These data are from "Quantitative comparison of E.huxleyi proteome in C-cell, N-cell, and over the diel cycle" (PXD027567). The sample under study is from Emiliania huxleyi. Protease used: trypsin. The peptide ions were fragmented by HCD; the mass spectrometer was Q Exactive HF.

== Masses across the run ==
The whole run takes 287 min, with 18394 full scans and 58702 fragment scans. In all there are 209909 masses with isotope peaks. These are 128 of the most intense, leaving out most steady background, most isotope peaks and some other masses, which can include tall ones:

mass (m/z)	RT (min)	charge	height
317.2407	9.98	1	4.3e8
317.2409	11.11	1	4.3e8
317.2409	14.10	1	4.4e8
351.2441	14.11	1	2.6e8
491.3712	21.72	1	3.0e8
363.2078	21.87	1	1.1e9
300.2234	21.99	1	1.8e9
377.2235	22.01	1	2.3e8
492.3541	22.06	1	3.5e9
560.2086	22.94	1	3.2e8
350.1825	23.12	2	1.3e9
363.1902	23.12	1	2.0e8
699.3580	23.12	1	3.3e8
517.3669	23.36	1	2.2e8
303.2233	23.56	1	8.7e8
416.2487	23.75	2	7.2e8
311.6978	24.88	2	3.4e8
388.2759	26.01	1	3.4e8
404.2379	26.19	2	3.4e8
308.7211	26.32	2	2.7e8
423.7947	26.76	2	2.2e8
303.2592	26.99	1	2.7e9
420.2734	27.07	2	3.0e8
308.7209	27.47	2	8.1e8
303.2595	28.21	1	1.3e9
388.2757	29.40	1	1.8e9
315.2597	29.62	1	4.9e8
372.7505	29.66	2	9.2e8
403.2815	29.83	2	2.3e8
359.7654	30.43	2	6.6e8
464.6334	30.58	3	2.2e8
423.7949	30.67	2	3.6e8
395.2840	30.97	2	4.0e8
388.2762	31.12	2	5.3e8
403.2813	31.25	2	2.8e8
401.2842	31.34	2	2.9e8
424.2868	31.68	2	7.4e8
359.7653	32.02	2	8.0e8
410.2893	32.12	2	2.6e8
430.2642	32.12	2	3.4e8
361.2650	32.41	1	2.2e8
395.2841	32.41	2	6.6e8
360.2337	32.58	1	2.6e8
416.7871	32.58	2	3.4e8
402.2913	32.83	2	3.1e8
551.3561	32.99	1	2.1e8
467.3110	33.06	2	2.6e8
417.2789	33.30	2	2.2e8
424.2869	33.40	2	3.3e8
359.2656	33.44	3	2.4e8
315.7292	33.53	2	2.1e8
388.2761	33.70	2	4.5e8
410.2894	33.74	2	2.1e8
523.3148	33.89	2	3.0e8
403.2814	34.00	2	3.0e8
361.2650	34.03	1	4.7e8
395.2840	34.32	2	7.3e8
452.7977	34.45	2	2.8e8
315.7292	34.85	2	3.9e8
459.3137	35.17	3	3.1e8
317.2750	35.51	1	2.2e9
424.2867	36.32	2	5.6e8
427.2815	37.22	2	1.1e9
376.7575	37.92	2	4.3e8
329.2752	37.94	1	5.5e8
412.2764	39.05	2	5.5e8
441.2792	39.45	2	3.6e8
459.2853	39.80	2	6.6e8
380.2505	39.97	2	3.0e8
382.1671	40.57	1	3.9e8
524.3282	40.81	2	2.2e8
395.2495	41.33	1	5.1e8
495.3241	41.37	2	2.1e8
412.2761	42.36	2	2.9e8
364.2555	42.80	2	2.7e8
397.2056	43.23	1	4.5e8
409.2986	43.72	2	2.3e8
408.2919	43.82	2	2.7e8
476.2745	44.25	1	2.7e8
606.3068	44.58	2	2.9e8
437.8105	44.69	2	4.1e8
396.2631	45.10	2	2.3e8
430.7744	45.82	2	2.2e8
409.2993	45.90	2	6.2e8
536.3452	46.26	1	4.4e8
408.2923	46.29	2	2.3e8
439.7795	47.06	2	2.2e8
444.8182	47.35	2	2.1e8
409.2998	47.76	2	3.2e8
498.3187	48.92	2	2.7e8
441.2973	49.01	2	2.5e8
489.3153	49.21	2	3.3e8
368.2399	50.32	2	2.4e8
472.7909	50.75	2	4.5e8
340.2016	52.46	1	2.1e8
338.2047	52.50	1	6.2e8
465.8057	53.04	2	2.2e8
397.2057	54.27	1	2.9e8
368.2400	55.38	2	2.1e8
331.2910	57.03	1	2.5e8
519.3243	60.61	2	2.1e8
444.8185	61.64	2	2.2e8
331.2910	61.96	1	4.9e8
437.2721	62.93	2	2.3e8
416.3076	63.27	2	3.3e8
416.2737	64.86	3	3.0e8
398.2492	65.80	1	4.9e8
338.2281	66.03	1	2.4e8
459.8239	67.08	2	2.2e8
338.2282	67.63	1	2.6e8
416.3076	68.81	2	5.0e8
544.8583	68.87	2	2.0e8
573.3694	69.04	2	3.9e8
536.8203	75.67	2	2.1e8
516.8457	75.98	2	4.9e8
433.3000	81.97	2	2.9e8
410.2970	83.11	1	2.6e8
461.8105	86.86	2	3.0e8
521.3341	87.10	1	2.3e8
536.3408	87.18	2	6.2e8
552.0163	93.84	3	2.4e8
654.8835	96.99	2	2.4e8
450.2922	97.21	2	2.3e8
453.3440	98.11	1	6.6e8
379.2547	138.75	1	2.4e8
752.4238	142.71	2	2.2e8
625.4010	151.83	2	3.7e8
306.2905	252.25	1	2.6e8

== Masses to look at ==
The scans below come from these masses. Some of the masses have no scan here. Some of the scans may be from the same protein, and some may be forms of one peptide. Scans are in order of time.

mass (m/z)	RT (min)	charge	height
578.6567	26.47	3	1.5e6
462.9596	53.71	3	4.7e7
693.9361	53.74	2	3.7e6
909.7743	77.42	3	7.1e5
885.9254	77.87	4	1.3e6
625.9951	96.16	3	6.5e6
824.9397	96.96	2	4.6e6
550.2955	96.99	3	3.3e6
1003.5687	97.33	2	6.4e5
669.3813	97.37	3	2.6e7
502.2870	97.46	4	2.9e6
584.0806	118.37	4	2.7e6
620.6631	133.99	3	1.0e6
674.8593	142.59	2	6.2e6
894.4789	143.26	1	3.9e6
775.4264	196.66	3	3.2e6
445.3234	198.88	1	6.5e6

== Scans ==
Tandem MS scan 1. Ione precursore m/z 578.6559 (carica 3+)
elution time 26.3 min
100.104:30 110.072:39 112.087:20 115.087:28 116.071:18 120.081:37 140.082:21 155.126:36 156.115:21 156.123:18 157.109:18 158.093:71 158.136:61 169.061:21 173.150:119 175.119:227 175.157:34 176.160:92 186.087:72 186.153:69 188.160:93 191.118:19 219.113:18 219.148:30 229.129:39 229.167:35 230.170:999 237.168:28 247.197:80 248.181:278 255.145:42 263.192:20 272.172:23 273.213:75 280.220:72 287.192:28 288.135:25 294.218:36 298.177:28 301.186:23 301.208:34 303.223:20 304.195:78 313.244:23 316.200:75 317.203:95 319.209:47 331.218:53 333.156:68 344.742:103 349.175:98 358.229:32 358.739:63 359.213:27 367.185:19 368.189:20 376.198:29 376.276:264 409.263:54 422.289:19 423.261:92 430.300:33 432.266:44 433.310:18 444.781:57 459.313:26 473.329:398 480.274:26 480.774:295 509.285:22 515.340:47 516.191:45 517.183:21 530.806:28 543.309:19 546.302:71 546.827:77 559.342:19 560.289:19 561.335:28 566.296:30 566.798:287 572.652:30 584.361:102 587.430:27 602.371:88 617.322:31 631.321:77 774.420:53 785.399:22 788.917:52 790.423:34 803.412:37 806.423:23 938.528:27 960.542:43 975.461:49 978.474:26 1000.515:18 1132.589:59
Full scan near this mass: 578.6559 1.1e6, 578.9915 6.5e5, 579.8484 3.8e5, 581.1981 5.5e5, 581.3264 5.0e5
Fragment ions: 230.170 (tag ion); 237.168 (y2 2+); 294.218 (b1 2+); 358.739 (b2 2+); 376.276 (y1); 423.261 (b3 2+); 473.329 (y2); 480.774 (b4 2+); 509.285 (b5 2+); 566.798 (b6 2+); 572.652 (precursor-H2O 3+); 584.361 (y3-H2O); 587.430 (b1); 602.371 (y3); 631.321 (b7 2+); 774.420 (y5); 960.542 (b4); 1132.589 (b6)
Possible peptides:
1. (tmt)-K(tmt)EEDGDEPK(tmt) (prob. 99%)
Source protein: Histidine kinase/HSP90-like ATPase domain-containing protein (EHUX00137_LOCUS41615, A0A7S3X1I3)

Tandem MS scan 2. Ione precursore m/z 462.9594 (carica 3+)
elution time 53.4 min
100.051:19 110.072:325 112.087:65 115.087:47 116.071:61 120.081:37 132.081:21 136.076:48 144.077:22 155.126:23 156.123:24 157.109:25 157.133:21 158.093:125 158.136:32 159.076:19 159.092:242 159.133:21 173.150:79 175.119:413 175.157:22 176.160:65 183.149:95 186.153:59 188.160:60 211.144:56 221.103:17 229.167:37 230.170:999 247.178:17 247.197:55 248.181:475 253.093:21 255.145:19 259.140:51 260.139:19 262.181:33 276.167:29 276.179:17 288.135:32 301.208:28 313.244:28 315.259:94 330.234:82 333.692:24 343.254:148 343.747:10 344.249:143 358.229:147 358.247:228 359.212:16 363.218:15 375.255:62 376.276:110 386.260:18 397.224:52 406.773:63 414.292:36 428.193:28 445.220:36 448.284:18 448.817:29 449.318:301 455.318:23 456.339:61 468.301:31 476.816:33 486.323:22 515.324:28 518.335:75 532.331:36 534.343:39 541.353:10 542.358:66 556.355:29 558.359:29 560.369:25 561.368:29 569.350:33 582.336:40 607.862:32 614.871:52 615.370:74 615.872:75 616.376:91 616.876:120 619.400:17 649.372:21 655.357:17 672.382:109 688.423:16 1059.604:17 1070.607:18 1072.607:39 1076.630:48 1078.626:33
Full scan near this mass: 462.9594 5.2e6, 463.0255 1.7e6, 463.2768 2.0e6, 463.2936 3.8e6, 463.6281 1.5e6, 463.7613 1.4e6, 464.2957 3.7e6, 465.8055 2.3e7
Fragment ions: 112.087 (R-NH3 immonium); 157.109 (y1-H2O); 158.093 (y1-NH3); 159.092 (W immonium); 175.119 (y1); 230.170 (tag ion); 259.140 (y2-NH3); 276.167 (y2); 330.234 (a1); 358.229 (b1); 358.247 (b2 2+); 397.224 (int. PIW); 406.773 (b3 2+); 445.220 (y3-NH3); 515.324 (y6 2+); 556.355 (b5 2+); 655.357 (y5-NH3); 672.382 (y5)
Possible peptides:
1. (tmt)-QK(tmt)PIWTR (prob. 95%)
Source protein: Histidine kinase/HSP90-like ATPase domain-containing protein (EHUX00137_LOCUS41615, A0A7S3X1I3)

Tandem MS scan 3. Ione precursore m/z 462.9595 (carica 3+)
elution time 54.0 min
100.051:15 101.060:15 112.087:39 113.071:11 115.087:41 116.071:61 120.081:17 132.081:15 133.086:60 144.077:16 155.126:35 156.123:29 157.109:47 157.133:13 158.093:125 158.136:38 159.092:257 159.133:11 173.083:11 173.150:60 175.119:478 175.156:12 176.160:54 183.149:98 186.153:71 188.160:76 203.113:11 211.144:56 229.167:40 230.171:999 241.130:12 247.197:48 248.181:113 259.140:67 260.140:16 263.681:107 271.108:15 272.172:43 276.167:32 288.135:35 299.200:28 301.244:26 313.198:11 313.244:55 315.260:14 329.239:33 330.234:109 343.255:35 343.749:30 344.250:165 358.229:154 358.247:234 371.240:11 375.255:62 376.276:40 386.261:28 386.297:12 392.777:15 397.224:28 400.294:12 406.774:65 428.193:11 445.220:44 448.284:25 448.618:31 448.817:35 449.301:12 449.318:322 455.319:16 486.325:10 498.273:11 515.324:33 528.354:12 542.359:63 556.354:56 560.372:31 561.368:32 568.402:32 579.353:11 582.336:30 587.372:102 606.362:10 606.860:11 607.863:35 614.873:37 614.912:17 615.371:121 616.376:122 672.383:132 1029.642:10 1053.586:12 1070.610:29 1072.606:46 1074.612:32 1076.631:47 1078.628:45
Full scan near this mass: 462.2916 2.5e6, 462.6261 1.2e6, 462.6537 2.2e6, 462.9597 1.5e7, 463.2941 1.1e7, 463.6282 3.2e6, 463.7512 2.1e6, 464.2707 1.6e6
Same precursor as scan 2. Shared peaks include that scan's b1, b2 2+, b3 2+, b5 2+, y1, y2, y5 and y6 2+.
Fragment ions: 112.087 (R-NH3 immonium); 157.109 (y1-H2O); 158.093 (y1-NH3); 159.092 (W immonium); 175.119 (y1); 230.171 (tag ion); 259.140 (y2-NH3); 276.167 (y2); 330.234 (a1); 358.229 (b1); 358.247 (b2 2+); 397.224 (int. PIW); 406.774 (b3 2+); 445.220 (y3-NH3); 498.273 (int. PIWT); 515.324 (y6 2+); 556.354 (b5 2+); 568.402 (int. K(tmt)PI); 672.383 (y5); 1029.642 (y6)
Possible peptides:
1. (tmt)-QK(tmt)PIWTR (prob. 90%)
Source protein: Histidine kinase/HSP90-like ATPase domain-containing protein (EHUX00137_LOCUS41615, A0A7S3X1I3)

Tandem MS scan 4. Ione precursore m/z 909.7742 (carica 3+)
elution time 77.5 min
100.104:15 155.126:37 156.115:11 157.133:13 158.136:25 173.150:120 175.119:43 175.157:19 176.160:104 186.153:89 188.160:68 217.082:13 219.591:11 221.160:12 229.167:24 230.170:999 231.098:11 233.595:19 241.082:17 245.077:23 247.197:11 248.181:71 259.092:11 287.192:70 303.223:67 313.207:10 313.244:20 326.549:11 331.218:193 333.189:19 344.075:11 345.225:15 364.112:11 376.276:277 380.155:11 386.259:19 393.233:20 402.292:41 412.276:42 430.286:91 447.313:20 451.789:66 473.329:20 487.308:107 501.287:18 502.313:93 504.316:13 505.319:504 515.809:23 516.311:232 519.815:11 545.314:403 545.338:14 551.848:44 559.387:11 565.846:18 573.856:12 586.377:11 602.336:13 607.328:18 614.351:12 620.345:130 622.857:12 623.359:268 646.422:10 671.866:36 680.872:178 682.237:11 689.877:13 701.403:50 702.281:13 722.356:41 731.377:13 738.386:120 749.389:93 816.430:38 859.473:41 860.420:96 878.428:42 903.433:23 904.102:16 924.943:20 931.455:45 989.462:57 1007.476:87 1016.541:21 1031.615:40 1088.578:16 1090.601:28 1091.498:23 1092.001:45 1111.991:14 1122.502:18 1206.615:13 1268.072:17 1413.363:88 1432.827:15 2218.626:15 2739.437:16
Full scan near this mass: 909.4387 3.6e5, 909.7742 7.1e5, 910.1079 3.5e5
Fragment ions: 217.082 (int. DE-CO); 230.170 (tag ion); 231.098 (int. EE-CO); 241.082 (int. EE-H2O); 245.077 (int. DE); 259.092 (int. EE); 303.223 (a1); 331.218 (b1); 376.276 (y1); 402.292 (a2); 412.276 (b2-H2O); 430.286 (b2); 451.789 (b4 2+); 487.308 (y2-H2O); 505.319 (y2); 516.311 (b5 2+); 545.314 (b3); 565.846 (b6 2+); 586.377 (int. K(tmt)EV); 602.336 (y3-H2O); 614.351 (b7-H2O 2+); 620.345 (y3); 623.359 (b7 2+); 671.866 (b8-H2O 2+); 680.872 (b8 2+); 701.403 (int. VDK(tmt)E); 731.377 (y4-H2O); 738.386 (b9 2+); 749.389 (y4); 860.420 (b11 2+); 878.428 (y5); 903.433 (precursor-H2O 3+); 924.943 (b12 2+); 989.462 (b13 2+); 1007.476 (y6); 1031.615 (b5); 1091.498 (y14 2+); 1092.001 (y14 2+ iso1); 1122.502 (y7)
Possible peptides:
1. (tmt)-TVDK(tmt)EVDDDEDEEEDEK(tmt) with an M+1 precursor (prob. 99%)
Source protein: Histidine kinase/HSP90-like ATPase domain-containing protein (EHUX00137_LOCUS41615, A0A7S3X1I3)

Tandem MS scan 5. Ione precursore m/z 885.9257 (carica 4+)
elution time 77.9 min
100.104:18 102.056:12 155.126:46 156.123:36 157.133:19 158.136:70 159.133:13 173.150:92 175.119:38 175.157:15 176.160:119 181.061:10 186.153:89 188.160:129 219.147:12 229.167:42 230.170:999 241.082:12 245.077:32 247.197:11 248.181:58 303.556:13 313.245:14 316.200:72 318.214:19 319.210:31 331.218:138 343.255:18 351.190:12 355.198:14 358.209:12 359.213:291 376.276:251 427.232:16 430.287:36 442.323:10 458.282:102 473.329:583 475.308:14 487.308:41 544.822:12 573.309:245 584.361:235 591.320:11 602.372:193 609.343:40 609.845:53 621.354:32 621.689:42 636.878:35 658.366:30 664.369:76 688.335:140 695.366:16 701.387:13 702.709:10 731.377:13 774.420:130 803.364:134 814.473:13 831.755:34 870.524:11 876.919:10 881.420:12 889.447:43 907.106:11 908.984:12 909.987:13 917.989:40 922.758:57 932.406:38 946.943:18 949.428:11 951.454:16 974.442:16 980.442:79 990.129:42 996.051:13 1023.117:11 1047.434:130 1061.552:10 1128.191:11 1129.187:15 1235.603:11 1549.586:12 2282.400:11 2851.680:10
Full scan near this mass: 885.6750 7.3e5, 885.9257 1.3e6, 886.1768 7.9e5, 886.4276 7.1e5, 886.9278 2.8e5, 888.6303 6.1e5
Fragment ions: 102.056 (E immonium); 230.170 (tag ion); 245.077 (int. DE); 331.218 (a1); 359.213 (b1); 376.276 (y1); 430.287 (a2); 458.282 (b2); 473.329 (y2); 487.308 (int. EK(tmt)); 573.309 (b3); 584.361 (y3-H2O); 602.372 (y3); 621.354 (y10 3+); 621.689 (y10 3+ iso1); 664.369 (y11 3+); 688.335 (b4); 702.709 (y12 3+); 731.377 (int. EDEK(tmt)); 774.420 (y5); 803.364 (b5); 831.755 (y15 3+); 881.420 (precursor-NH3 4+); 889.447 (y6); 922.758 (b17 3+); 932.406 (b6); 951.454 (y18 3+); 996.051 (y11 2+); 1023.117 (b20 3+); 1047.434 (b7); 1549.586 (b11)
Possible peptides:
1. (tmt)-EVDDDEDEEEDEK(tmt)K(tmt)EEDGDEPK(tmt) with an M+1 precursor (prob. 99%)
Source protein: Histidine kinase/HSP90-like ATPase domain-containing protein (EHUX00137_LOCUS41615, A0A7S3X1I3)

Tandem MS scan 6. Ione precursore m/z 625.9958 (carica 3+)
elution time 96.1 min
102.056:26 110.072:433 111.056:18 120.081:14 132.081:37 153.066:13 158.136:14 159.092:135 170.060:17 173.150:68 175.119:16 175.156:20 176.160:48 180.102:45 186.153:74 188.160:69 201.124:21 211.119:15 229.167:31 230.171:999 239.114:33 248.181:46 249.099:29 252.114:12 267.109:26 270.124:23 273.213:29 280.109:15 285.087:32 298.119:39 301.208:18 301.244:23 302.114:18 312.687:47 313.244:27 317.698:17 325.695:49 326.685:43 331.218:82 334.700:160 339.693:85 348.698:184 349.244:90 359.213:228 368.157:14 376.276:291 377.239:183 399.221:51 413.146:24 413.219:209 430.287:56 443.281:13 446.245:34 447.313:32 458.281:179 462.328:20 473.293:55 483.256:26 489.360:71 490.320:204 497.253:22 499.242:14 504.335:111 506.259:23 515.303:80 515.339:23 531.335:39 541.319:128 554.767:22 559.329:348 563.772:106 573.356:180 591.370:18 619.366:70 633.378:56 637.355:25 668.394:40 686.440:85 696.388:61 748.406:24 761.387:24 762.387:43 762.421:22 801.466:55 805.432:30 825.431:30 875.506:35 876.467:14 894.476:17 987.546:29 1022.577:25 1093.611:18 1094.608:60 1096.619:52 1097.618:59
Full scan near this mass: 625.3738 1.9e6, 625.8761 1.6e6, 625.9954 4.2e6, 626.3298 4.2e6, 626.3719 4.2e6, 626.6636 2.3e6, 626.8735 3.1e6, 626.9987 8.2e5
Fragment ions: 102.056 (E immonium); 110.072 (H immonium); 159.092 (W immonium); 201.124 (int. VT); 211.119 (int. TH-CO); 230.171 (tag ion); 239.114 (int. TH); 249.099 (int. HE-H2O); 267.109 (int. HE); 302.114 (int. WD); 331.218 (a1); 339.693 (b4-H2O 2+); 348.698 (b4 2+); 359.213 (b1); 368.157 (int. THE); 376.276 (y1); 413.219 (b5 2+); 430.287 (a2); 458.281 (b2); 473.293 (y2-NH3); 490.320 (y2); 497.253 (b6-H2O 2+); 506.259 (b6 2+); 531.335 (a3); 541.319 (b3-H2O); 554.767 (b7-H2O 2+); 559.329 (b3); 563.772 (b7 2+); 573.356 (y3-CH4SO); 637.355 (y3); 668.394 (a4); 686.440 (y4-CH4SO); 696.388 (b4); 801.466 (y5-CH4SO); 825.431 (b5); 987.546 (y6-CH4SO)
Possible peptides:
1. (tmt)-EVTHEWDLM(ox)NK(tmt) (prob. 99%)
Source protein: Histidine kinase/HSP90-like ATPase domain-containing protein (EHUX00137_LOCUS41615, A0A7S3X1I3)

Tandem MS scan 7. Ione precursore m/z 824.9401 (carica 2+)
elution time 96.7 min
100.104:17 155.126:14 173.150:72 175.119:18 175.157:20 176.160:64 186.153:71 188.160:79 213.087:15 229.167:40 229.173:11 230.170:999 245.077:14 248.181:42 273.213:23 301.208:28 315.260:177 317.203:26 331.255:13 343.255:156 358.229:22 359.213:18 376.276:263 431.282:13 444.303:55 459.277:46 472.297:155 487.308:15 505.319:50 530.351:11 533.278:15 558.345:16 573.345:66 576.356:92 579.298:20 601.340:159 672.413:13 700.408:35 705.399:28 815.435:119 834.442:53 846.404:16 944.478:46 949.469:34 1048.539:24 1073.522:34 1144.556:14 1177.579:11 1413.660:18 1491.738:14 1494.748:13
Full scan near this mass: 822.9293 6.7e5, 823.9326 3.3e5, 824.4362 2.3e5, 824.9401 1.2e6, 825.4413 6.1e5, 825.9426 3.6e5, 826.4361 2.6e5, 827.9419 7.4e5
Fragment ions: 230.170 (tag ion); 245.077 (int. DE); 315.260 (a1); 343.255 (b1); 376.276 (y1); 444.303 (a2); 472.297 (b2); 487.308 (y2-H2O); 505.319 (y2); 558.345 (y3-H2O); 573.345 (a3); 576.356 (y3); 601.340 (b3); 672.413 (a4); 700.408 (b4); 705.399 (y4); 815.435 (b5); 834.442 (y5); 944.478 (b6); 949.469 (y6); 1048.539 (y7); 1073.522 (b7); 1144.556 (b8); 1177.579 (y8)
Possible peptides:
1. (tmt)-IEEVDEEAEK(tmt) (prob. 99%)
Source protein: Histidine kinase/HSP90-like ATPase domain-containing protein (EHUX00137_LOCUS41615, A0A7S3X1I3)

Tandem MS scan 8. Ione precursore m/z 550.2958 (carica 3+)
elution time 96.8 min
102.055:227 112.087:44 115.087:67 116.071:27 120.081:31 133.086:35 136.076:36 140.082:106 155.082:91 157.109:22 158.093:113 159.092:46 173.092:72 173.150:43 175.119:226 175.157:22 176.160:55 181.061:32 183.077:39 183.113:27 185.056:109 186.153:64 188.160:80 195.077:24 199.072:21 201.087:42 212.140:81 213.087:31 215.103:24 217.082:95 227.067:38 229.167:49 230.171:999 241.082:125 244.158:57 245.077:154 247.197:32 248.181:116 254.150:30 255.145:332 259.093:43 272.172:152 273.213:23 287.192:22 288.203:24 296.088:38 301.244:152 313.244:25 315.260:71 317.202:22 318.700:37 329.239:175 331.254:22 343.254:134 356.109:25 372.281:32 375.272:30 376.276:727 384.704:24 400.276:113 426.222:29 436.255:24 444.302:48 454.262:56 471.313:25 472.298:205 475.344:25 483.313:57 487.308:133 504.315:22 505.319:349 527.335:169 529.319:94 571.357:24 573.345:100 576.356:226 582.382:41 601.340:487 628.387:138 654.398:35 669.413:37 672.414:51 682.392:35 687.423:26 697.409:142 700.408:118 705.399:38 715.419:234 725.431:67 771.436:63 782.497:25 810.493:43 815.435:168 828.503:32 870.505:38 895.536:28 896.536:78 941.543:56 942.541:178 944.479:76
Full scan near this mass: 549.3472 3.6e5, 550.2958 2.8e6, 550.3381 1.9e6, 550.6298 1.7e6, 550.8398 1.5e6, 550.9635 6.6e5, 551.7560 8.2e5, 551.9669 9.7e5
Same neutral mass as scan 7, at another charge and at about the same time. Shared peaks include that scan's b3, b4, b5, b6, y1, y2, y3 and y4.
Fragment ions: 102.055 (E immonium); 230.171 (tag ion); 244.158 (y2-H2O 2+); 315.260 (a1); 343.254 (b1); 376.276 (y1); 444.302 (a2); 472.298 (b2); 487.308 (y2-H2O); 505.319 (y2); 573.345 (a3); 576.356 (y3); 601.340 (b3); 672.414 (a4); 682.392 (b4-H2O); 700.408 (b4); 705.399 (y4); 815.435 (b5); 944.479 (b6)
Possible peptides:
1. (tmt)-IEEVDEEAEK(tmt) (prob. 99%)
Source protein: Histidine kinase/HSP90-like ATPase domain-containing protein (EHUX00137_LOCUS41615, A0A7S3X1I3)

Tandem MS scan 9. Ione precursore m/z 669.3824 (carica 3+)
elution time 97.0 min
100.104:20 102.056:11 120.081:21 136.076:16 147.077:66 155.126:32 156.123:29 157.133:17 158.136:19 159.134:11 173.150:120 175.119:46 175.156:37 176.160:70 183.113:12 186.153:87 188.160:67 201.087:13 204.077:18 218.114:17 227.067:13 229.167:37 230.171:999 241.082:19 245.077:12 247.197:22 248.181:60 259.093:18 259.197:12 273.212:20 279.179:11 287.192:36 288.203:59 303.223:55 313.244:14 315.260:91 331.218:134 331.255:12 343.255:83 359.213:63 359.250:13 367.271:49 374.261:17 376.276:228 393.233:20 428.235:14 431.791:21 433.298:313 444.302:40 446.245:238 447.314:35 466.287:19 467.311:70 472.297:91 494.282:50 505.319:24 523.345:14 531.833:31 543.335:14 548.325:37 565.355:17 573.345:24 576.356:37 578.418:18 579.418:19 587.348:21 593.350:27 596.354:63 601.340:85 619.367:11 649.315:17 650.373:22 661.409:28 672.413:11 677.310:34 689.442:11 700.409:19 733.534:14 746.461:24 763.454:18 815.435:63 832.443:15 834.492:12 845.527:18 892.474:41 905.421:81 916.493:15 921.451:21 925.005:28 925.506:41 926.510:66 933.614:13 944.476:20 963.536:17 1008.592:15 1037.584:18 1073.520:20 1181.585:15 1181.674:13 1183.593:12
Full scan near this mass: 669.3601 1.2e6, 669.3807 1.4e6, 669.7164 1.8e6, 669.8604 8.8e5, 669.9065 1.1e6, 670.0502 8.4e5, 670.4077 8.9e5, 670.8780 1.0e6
Relative to scan 7, the neutral mass is about 357.26 Da heavier. Recurring here: that scan's b1, b2, b3, b4, b5, b6, b7 and y1. Moved by the same mass: scan 7's y3 to 933.614 (y4 here).
Fragment ions: 102.056 (E immonium); 230.171 (tag ion); 315.260 (a1); 343.255 (b1); 359.250 (y1-NH3); 367.271 (y2 2+); 376.276 (y1); 431.791 (y3 2+); 444.302 (a2); 467.311 (y4 2+); 472.297 (b2); 531.833 (y5 2+); 573.345 (a3); 587.348 (y6-H2O 2+); 596.354 (y6 2+); 601.340 (b3); 672.413 (a4); 700.409 (b4); 733.534 (y2); 815.435 (b5); 832.443 (y10 2+); 933.614 (y4); 944.476 (b6); 1073.520 (b7)
Possible peptides:
1. (tmt)-IEEVDEEAEK(tmt)K(tmt) (prob. 99%)
Source protein: Histidine kinase/HSP90-like ATPase domain-containing protein (EHUX00137_LOCUS41615, A0A7S3X1I3)

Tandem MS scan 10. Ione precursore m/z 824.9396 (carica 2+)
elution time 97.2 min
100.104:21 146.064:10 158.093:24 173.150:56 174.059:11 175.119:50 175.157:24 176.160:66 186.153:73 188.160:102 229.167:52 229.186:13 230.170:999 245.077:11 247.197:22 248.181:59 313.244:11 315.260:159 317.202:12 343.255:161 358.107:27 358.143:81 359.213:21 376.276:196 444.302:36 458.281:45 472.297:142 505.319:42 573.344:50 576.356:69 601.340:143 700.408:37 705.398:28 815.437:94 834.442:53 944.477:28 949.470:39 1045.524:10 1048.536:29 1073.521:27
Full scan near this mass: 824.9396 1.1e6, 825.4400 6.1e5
Same neutral mass as scan 8, in a different charge state and at about the same time. The peaks in common include scan 8's b3, b4, b5, b6, y1, y2, y3 and y4.
Fragment ions: 230.170 (tag ion); 245.077 (int. DE); 315.260 (a1); 343.255 (b1); 376.276 (y1); 444.302 (a2); 472.297 (b2); 505.319 (y2); 573.344 (a3); 576.356 (y3); 601.340 (b3); 700.408 (b4); 705.398 (y4); 815.437 (b5); 834.442 (y5); 944.477 (b6); 949.470 (y6); 1045.524 (a7); 1048.536 (y7); 1073.521 (b7)
Possible peptides:
1. (tmt)-IEEVDEEAEK(tmt) (prob. 99%)
Source protein: Histidine kinase/HSP90-like ATPase domain-containing protein (EHUX00137_LOCUS41615, A0A7S3X1I3)

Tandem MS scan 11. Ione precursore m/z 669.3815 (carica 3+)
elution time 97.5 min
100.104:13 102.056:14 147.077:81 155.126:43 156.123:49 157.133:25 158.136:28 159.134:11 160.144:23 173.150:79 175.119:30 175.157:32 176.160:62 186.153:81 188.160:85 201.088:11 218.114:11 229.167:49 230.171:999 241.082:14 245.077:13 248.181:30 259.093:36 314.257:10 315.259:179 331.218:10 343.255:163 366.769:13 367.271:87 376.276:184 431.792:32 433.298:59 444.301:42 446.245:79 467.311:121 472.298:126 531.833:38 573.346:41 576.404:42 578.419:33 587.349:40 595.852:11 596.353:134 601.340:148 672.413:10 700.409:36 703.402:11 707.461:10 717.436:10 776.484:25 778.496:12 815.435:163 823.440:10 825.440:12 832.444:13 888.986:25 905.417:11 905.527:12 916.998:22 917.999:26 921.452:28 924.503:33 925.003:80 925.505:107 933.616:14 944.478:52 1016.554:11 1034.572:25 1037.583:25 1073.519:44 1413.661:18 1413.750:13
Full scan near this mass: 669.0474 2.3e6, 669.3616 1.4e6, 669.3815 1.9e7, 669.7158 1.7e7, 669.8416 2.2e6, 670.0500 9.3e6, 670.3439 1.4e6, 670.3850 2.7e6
Same precursor as scan 9. Recurring here: scan 9's y1, y2 2+, y3 2+, y4, y4 2+, y5 2+, y6 2+ and y10 2+.
Fragment ions: 102.056 (E immonium); 230.171 (tag ion); 315.259 (a1); 343.255 (b1); 367.271 (y2 2+); 376.276 (y1); 431.792 (y3 2+); 444.301 (a2); 467.311 (y4 2+); 472.298 (b2); 531.833 (y5 2+); 573.346 (a3); 587.349 (y6-H2O 2+); 596.353 (y6 2+); 601.340 (b3); 672.413 (a4); 700.409 (b4); 703.402 (y8 2+); 815.435 (b5); 823.440 (y10-H2O 2+); 832.444 (y10 2+); 933.616 (y4); 944.478 (b6); 1073.519 (b7)
Possible peptides:
1. (tmt)-IEEVDEEAEK(tmt)K(tmt) (prob. 99%)
Source protein: Histidine kinase/HSP90-like ATPase domain-containing protein (EHUX00137_LOCUS41615, A0A7S3X1I3)

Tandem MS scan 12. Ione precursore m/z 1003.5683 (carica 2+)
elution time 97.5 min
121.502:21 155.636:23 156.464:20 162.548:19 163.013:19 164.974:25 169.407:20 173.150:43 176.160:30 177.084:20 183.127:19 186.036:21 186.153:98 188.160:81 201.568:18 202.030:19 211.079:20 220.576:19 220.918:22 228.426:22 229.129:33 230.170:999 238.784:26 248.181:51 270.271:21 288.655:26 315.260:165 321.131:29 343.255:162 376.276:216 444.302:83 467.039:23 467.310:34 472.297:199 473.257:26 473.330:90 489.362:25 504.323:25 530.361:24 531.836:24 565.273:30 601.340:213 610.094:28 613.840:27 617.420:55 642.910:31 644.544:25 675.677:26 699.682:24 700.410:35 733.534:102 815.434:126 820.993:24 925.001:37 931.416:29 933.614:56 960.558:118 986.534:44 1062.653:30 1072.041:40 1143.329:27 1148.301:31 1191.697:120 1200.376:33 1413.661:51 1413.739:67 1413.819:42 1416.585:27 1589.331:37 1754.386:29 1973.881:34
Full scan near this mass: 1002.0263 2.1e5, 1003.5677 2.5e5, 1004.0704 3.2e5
Same neutral mass as scan 11, at another charge and at about the same time. The peaks in common include scan 11's b1, b2, b3, b4, b5, y1, y4 and y5 2+.
Fragment ions: 230.170 (tag ion); 315.260 (a1); 343.255 (b1); 376.276 (y1); 444.302 (a2); 472.297 (b2); 531.836 (y5 2+); 601.340 (b3); 700.410 (b4); 733.534 (y2); 815.434 (b5); 933.614 (y4); 1062.653 (y5); 1191.697 (y6)
Possible peptides:
1. (tmt)-IEEVDEEAEK(tmt)K(tmt) (prob. 99%)
Source protein: Histidine kinase/HSP90-like ATPase domain-containing protein (EHUX00137_LOCUS41615, A0A7S3X1I3)

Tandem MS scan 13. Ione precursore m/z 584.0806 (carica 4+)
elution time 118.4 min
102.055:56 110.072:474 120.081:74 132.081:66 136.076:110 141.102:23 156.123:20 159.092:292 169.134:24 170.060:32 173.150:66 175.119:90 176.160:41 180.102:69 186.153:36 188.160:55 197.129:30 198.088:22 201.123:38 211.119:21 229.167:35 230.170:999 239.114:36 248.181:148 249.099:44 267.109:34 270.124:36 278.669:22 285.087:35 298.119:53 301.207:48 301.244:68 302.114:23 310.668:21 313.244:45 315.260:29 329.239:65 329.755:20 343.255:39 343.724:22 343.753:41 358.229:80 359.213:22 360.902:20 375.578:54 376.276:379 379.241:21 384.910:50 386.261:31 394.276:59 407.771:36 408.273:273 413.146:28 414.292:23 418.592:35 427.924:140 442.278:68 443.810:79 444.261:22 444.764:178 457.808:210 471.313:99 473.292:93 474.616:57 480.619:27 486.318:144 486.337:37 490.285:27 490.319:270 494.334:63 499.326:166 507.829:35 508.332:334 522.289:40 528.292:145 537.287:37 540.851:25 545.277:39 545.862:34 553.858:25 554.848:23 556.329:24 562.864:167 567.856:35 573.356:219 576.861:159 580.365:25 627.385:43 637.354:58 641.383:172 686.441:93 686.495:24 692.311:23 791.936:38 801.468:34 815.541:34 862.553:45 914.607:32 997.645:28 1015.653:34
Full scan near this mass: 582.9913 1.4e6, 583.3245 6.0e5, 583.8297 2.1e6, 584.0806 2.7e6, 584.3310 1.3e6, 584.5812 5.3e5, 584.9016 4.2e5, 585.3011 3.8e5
Fragment ions: 102.055 (E immonium); 110.072 (H immonium); 159.092 (W immonium); 201.123 (int. VT); 211.119 (int. TH-CO); 230.170 (tag ion); 239.114 (int. TH); 249.099 (int. HE-H2O); 267.109 (int. HE); 301.244 (a1); 302.114 (int. WD); 310.668 (y3-NH3 2+); 329.239 (b1); 343.753 (b2 2+); 376.276 (y1); 384.910 (b6 3+); 408.273 (b3 2+); 427.924 (b7 3+); 457.808 (b4 2+); 473.292 (y2-NH3); 490.319 (y2); 499.326 (b5-H2O 2+); 508.332 (b5 2+); 528.292 (b9 3+); 567.856 (b6-H2O 2+); 573.356 (y3-CH4SO); 576.861 (b6 2+); 637.354 (y3); 641.383 (b7 2+); 686.441 (y4-CH4SO); 686.495 (b2); 791.936 (b9 2+); 801.468 (y5-CH4SO); 815.541 (b3); 914.607 (b4); 997.645 (b5-H2O); 1015.653 (b5)
Possible peptides:
1. (tmt)-VK(tmt)EVTHEWDLM(ox)NK(tmt) with an M+1 precursor (prob. 99%)
Source protein: Histidine kinase/HSP90-like ATPase domain-containing protein (EHUX00137_LOCUS41615, A0A7S3X1I3)

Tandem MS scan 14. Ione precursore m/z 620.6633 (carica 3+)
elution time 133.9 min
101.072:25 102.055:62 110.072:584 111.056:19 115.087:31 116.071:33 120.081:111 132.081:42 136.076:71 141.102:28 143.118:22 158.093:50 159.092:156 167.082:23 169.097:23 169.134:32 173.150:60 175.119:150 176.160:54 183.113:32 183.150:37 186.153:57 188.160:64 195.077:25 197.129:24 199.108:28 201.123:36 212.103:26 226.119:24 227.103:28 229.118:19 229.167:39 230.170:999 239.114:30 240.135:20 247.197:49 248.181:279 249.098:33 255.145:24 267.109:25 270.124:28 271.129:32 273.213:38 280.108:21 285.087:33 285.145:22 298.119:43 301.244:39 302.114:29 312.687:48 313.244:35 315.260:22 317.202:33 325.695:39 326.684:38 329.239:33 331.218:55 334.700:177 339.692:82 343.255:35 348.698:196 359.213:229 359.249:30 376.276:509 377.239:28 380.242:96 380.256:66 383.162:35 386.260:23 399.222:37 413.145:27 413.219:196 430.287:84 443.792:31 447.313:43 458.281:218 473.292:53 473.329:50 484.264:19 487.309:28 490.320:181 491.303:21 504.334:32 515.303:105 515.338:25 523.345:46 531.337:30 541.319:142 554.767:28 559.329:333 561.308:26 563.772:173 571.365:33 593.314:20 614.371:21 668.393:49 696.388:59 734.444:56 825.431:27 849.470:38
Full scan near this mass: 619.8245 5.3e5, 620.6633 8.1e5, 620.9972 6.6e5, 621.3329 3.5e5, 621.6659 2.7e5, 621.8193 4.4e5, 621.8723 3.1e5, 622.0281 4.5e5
Compared with scan 6, this peptide measures about 16.00 Da lighter. Recurring here: that scan's b3, b4, b4 2+, b5, b5 2+, b7 2+, y1 and y2.
Fragment ions: 102.055 (E immonium); 110.072 (H immonium); 159.092 (W immonium); 183.113 (int. VT-H2O); 201.123 (int. VT); 229.118 (int. DL); 230.170 (tag ion); 239.114 (int. TH); 249.098 (int. HE-H2O); 267.109 (int. HE); 302.114 (int. WD); 331.218 (a1); 339.692 (b4-H2O 2+); 348.698 (b4 2+); 359.213 (b1); 359.249 (y1-NH3); 376.276 (y1); 413.219 (b5 2+); 430.287 (a2); 458.281 (b2); 473.292 (y2-NH3); 490.320 (y2); 531.337 (a3); 541.319 (b3-H2O); 554.767 (b7-H2O 2+); 559.329 (b3); 563.772 (b7 2+); 668.393 (a4); 696.388 (b4); 734.444 (y4); 825.431 (b5); 849.470 (y5)
Possible peptides:
1. (tmt)-EVTHEWDLMNK(tmt) (prob. 99%)
Source protein: Histidine kinase/HSP90-like ATPase domain-containing protein (EHUX00137_LOCUS41615, A0A7S3X1I3)

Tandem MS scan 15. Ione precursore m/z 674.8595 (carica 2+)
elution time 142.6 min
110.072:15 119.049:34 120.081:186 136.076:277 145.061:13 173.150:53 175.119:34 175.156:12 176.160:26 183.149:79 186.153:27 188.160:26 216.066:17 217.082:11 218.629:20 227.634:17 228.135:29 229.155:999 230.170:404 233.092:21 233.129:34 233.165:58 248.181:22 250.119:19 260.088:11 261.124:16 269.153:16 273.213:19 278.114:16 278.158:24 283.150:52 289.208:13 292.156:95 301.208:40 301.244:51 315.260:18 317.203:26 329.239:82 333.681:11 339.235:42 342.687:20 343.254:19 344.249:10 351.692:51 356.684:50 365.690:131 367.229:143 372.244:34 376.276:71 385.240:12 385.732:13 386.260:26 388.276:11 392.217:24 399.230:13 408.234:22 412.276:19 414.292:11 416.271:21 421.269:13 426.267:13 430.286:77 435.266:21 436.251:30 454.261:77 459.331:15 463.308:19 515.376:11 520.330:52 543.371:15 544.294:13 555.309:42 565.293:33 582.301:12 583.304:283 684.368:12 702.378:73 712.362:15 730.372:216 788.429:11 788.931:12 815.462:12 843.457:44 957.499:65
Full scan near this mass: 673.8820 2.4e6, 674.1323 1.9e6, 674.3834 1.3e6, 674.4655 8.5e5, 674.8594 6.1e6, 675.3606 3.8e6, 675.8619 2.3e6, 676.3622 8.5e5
Fragment ions: 110.072 (H immonium); 120.081 (F immonium); 136.076 (Y immonium); 217.082 (int. SE); 228.135 (int. IN); 229.155 (y2); 230.170 (tag ion); 233.129 (int. YP-CO); 250.119 (int. NY-CO); 261.124 (int. YP); 278.114 (int. NY); 339.235 (a1); 356.684 (b4-H2O 2+); 365.690 (b4 2+); 367.229 (b1); 392.217 (y3); 426.267 (a2); 436.251 (b2-H2O); 454.261 (b2); 555.309 (a3); 565.293 (b3-H2O); 583.304 (b3); 702.378 (a4); 712.362 (b4-H2O); 730.372 (b4); 815.462 (a5); 843.457 (b5); 957.499 (b6)
Possible peptides:
1. (tmt)-HSEFINYPI (prob. 99%)
Source protein: Histidine kinase/HSP90-like ATPase domain-containing protein (EHUX00137_LOCUS41615, A0A7S3X1I3)

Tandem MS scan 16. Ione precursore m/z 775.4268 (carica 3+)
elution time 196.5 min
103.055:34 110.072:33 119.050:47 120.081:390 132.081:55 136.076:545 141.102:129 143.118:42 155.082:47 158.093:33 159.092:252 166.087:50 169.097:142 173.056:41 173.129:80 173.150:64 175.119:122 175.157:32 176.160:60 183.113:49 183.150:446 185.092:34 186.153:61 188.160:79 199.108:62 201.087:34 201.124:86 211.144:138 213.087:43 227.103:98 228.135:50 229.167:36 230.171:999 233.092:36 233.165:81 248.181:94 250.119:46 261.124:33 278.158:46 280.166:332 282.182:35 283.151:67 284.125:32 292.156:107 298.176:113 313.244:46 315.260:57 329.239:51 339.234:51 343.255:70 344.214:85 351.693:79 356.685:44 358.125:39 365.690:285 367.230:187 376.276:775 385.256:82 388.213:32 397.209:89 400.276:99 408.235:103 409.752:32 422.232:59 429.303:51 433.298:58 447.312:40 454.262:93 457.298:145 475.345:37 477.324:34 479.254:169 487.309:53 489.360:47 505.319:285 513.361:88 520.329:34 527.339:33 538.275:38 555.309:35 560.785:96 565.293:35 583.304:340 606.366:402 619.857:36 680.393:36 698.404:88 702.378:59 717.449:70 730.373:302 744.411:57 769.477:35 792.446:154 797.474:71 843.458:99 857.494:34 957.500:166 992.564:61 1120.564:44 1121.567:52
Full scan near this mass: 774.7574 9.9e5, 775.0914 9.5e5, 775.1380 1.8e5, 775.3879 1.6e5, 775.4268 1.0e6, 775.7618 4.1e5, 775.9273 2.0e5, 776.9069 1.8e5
Fragment ions: 110.072 (H immonium); 120.081 (F immonium); 136.076 (Y immonium); 159.092 (W immonium); 173.129 (int. IS-CO); 183.113 (int. IS-H2O); 183.150 (int. PI-CO); 201.124 (int. IS); 211.144 (int. PI); 228.135 (int. IN); 230.171 (tag ion); 261.124 (int. YP); 280.166 (int. PIS-H2O); 283.151 (b3-H2O 2+); 292.156 (b3 2+); 298.176 (int. PIS); 339.234 (a1); 356.685 (b4-H2O 2+); 365.690 (b4 2+); 367.230 (b1); 376.276 (y1); 388.213 (y4-NH3 2+); 422.232 (b5 2+); 454.262 (b2); 479.254 (b6 2+); 487.309 (y2-H2O); 505.319 (y2); 555.309 (a3); 560.785 (b7 2+); 565.293 (b3-H2O); 583.304 (b3); 606.366 (y3); 702.378 (a4); 730.373 (b4); 792.446 (y4); 843.458 (b5); 957.500 (b6); 992.564 (y6); 1120.564 (b7); 1121.567 (b7 iso1)
Possible peptides:
1. (tmt)-HSEFINYPISLWTEK(tmt) with an M+2 precursor (prob. 99%)
Source protein: Histidine kinase/HSP90-like ATPase domain-containing protein (EHUX00137_LOCUS41615, A0A7S3X1I3)

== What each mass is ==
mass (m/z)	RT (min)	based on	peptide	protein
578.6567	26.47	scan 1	(tmt)-K(tmt)EEDGDEPK(tmt)	Histidine kinase/HSP90-like ATPase domain-containing protein (A0A7S3X1I3)
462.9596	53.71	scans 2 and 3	(tmt)-QK(tmt)PIWTR	Histidine kinase/HSP90-like ATPase domain-containing protein (A0A7S3X1I3)
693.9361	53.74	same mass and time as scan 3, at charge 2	(tmt)-QK(tmt)PIWTR	Histidine kinase/HSP90-like ATPase domain-containing protein (A0A7S3X1I3)
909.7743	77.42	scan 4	(tmt)-TVDK(tmt)EVDDDEDEEEDEK(tmt) with an M+1 precursor	Histidine kinase/HSP90-like ATPase domain-containing protein (A0A7S3X1I3)
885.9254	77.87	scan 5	(tmt)-EVDDDEDEEEDEK(tmt)K(tmt)EEDGDEPK(tmt) with an M+1 precursor	Histidine kinase/HSP90-like ATPase domain-containing protein (A0A7S3X1I3)
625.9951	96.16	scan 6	(tmt)-EVTHEWDLM(ox)NK(tmt)	Histidine kinase/HSP90-like ATPase domain-containing protein (A0A7S3X1I3)
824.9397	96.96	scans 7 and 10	(tmt)-IEEVDEEAEK(tmt)	Histidine kinase/HSP90-like ATPase domain-containing protein (A0A7S3X1I3)
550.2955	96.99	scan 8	(tmt)-IEEVDEEAEK(tmt)	Histidine kinase/HSP90-like ATPase domain-containing protein (A0A7S3X1I3)
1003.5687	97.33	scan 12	(tmt)-IEEVDEEAEK(tmt)K(tmt)	Histidine kinase/HSP90-like ATPase domain-containing protein (A0A7S3X1I3)
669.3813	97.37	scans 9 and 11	(tmt)-IEEVDEEAEK(tmt)K(tmt)	Histidine kinase/HSP90-like ATPase domain-containing protein (A0A7S3X1I3)
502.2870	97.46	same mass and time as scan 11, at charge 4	(tmt)-IEEVDEEAEK(tmt)K(tmt)	Histidine kinase/HSP90-like ATPase domain-containing protein (A0A7S3X1I3)
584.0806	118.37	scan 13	(tmt)-VK(tmt)EVTHEWDLM(ox)NK(tmt) with an M+1 precursor	Histidine kinase/HSP90-like ATPase domain-containing protein (A0A7S3X1I3)
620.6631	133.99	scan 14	(tmt)-EVTHEWDLMNK(tmt)	Histidine kinase/HSP90-like ATPase domain-containing protein (A0A7S3X1I3)
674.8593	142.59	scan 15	(tmt)-HSEFINYPI	Histidine kinase/HSP90-like ATPase domain-containing protein (A0A7S3X1I3)
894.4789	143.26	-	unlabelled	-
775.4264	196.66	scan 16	(tmt)-HSEFINYPISLWTEK(tmt) with an M+2 precursor	Histidine kinase/HSP90-like ATPase domain-containing protein (A0A7S3X1I3)
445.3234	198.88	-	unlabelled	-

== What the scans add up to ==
- Scans 1, 2, 3, 4, 5, 6, 7, 8, 9, 10, 11, 12, 13, 14, 15 and 16: 10 peptides of Histidine kinase/HSP90-like ATPase domain-containing protein (EHUX00137_LOCUS41615, A0A7S3X1I3). These scans cover residues 213-264 and 271-290 of its 719 residues.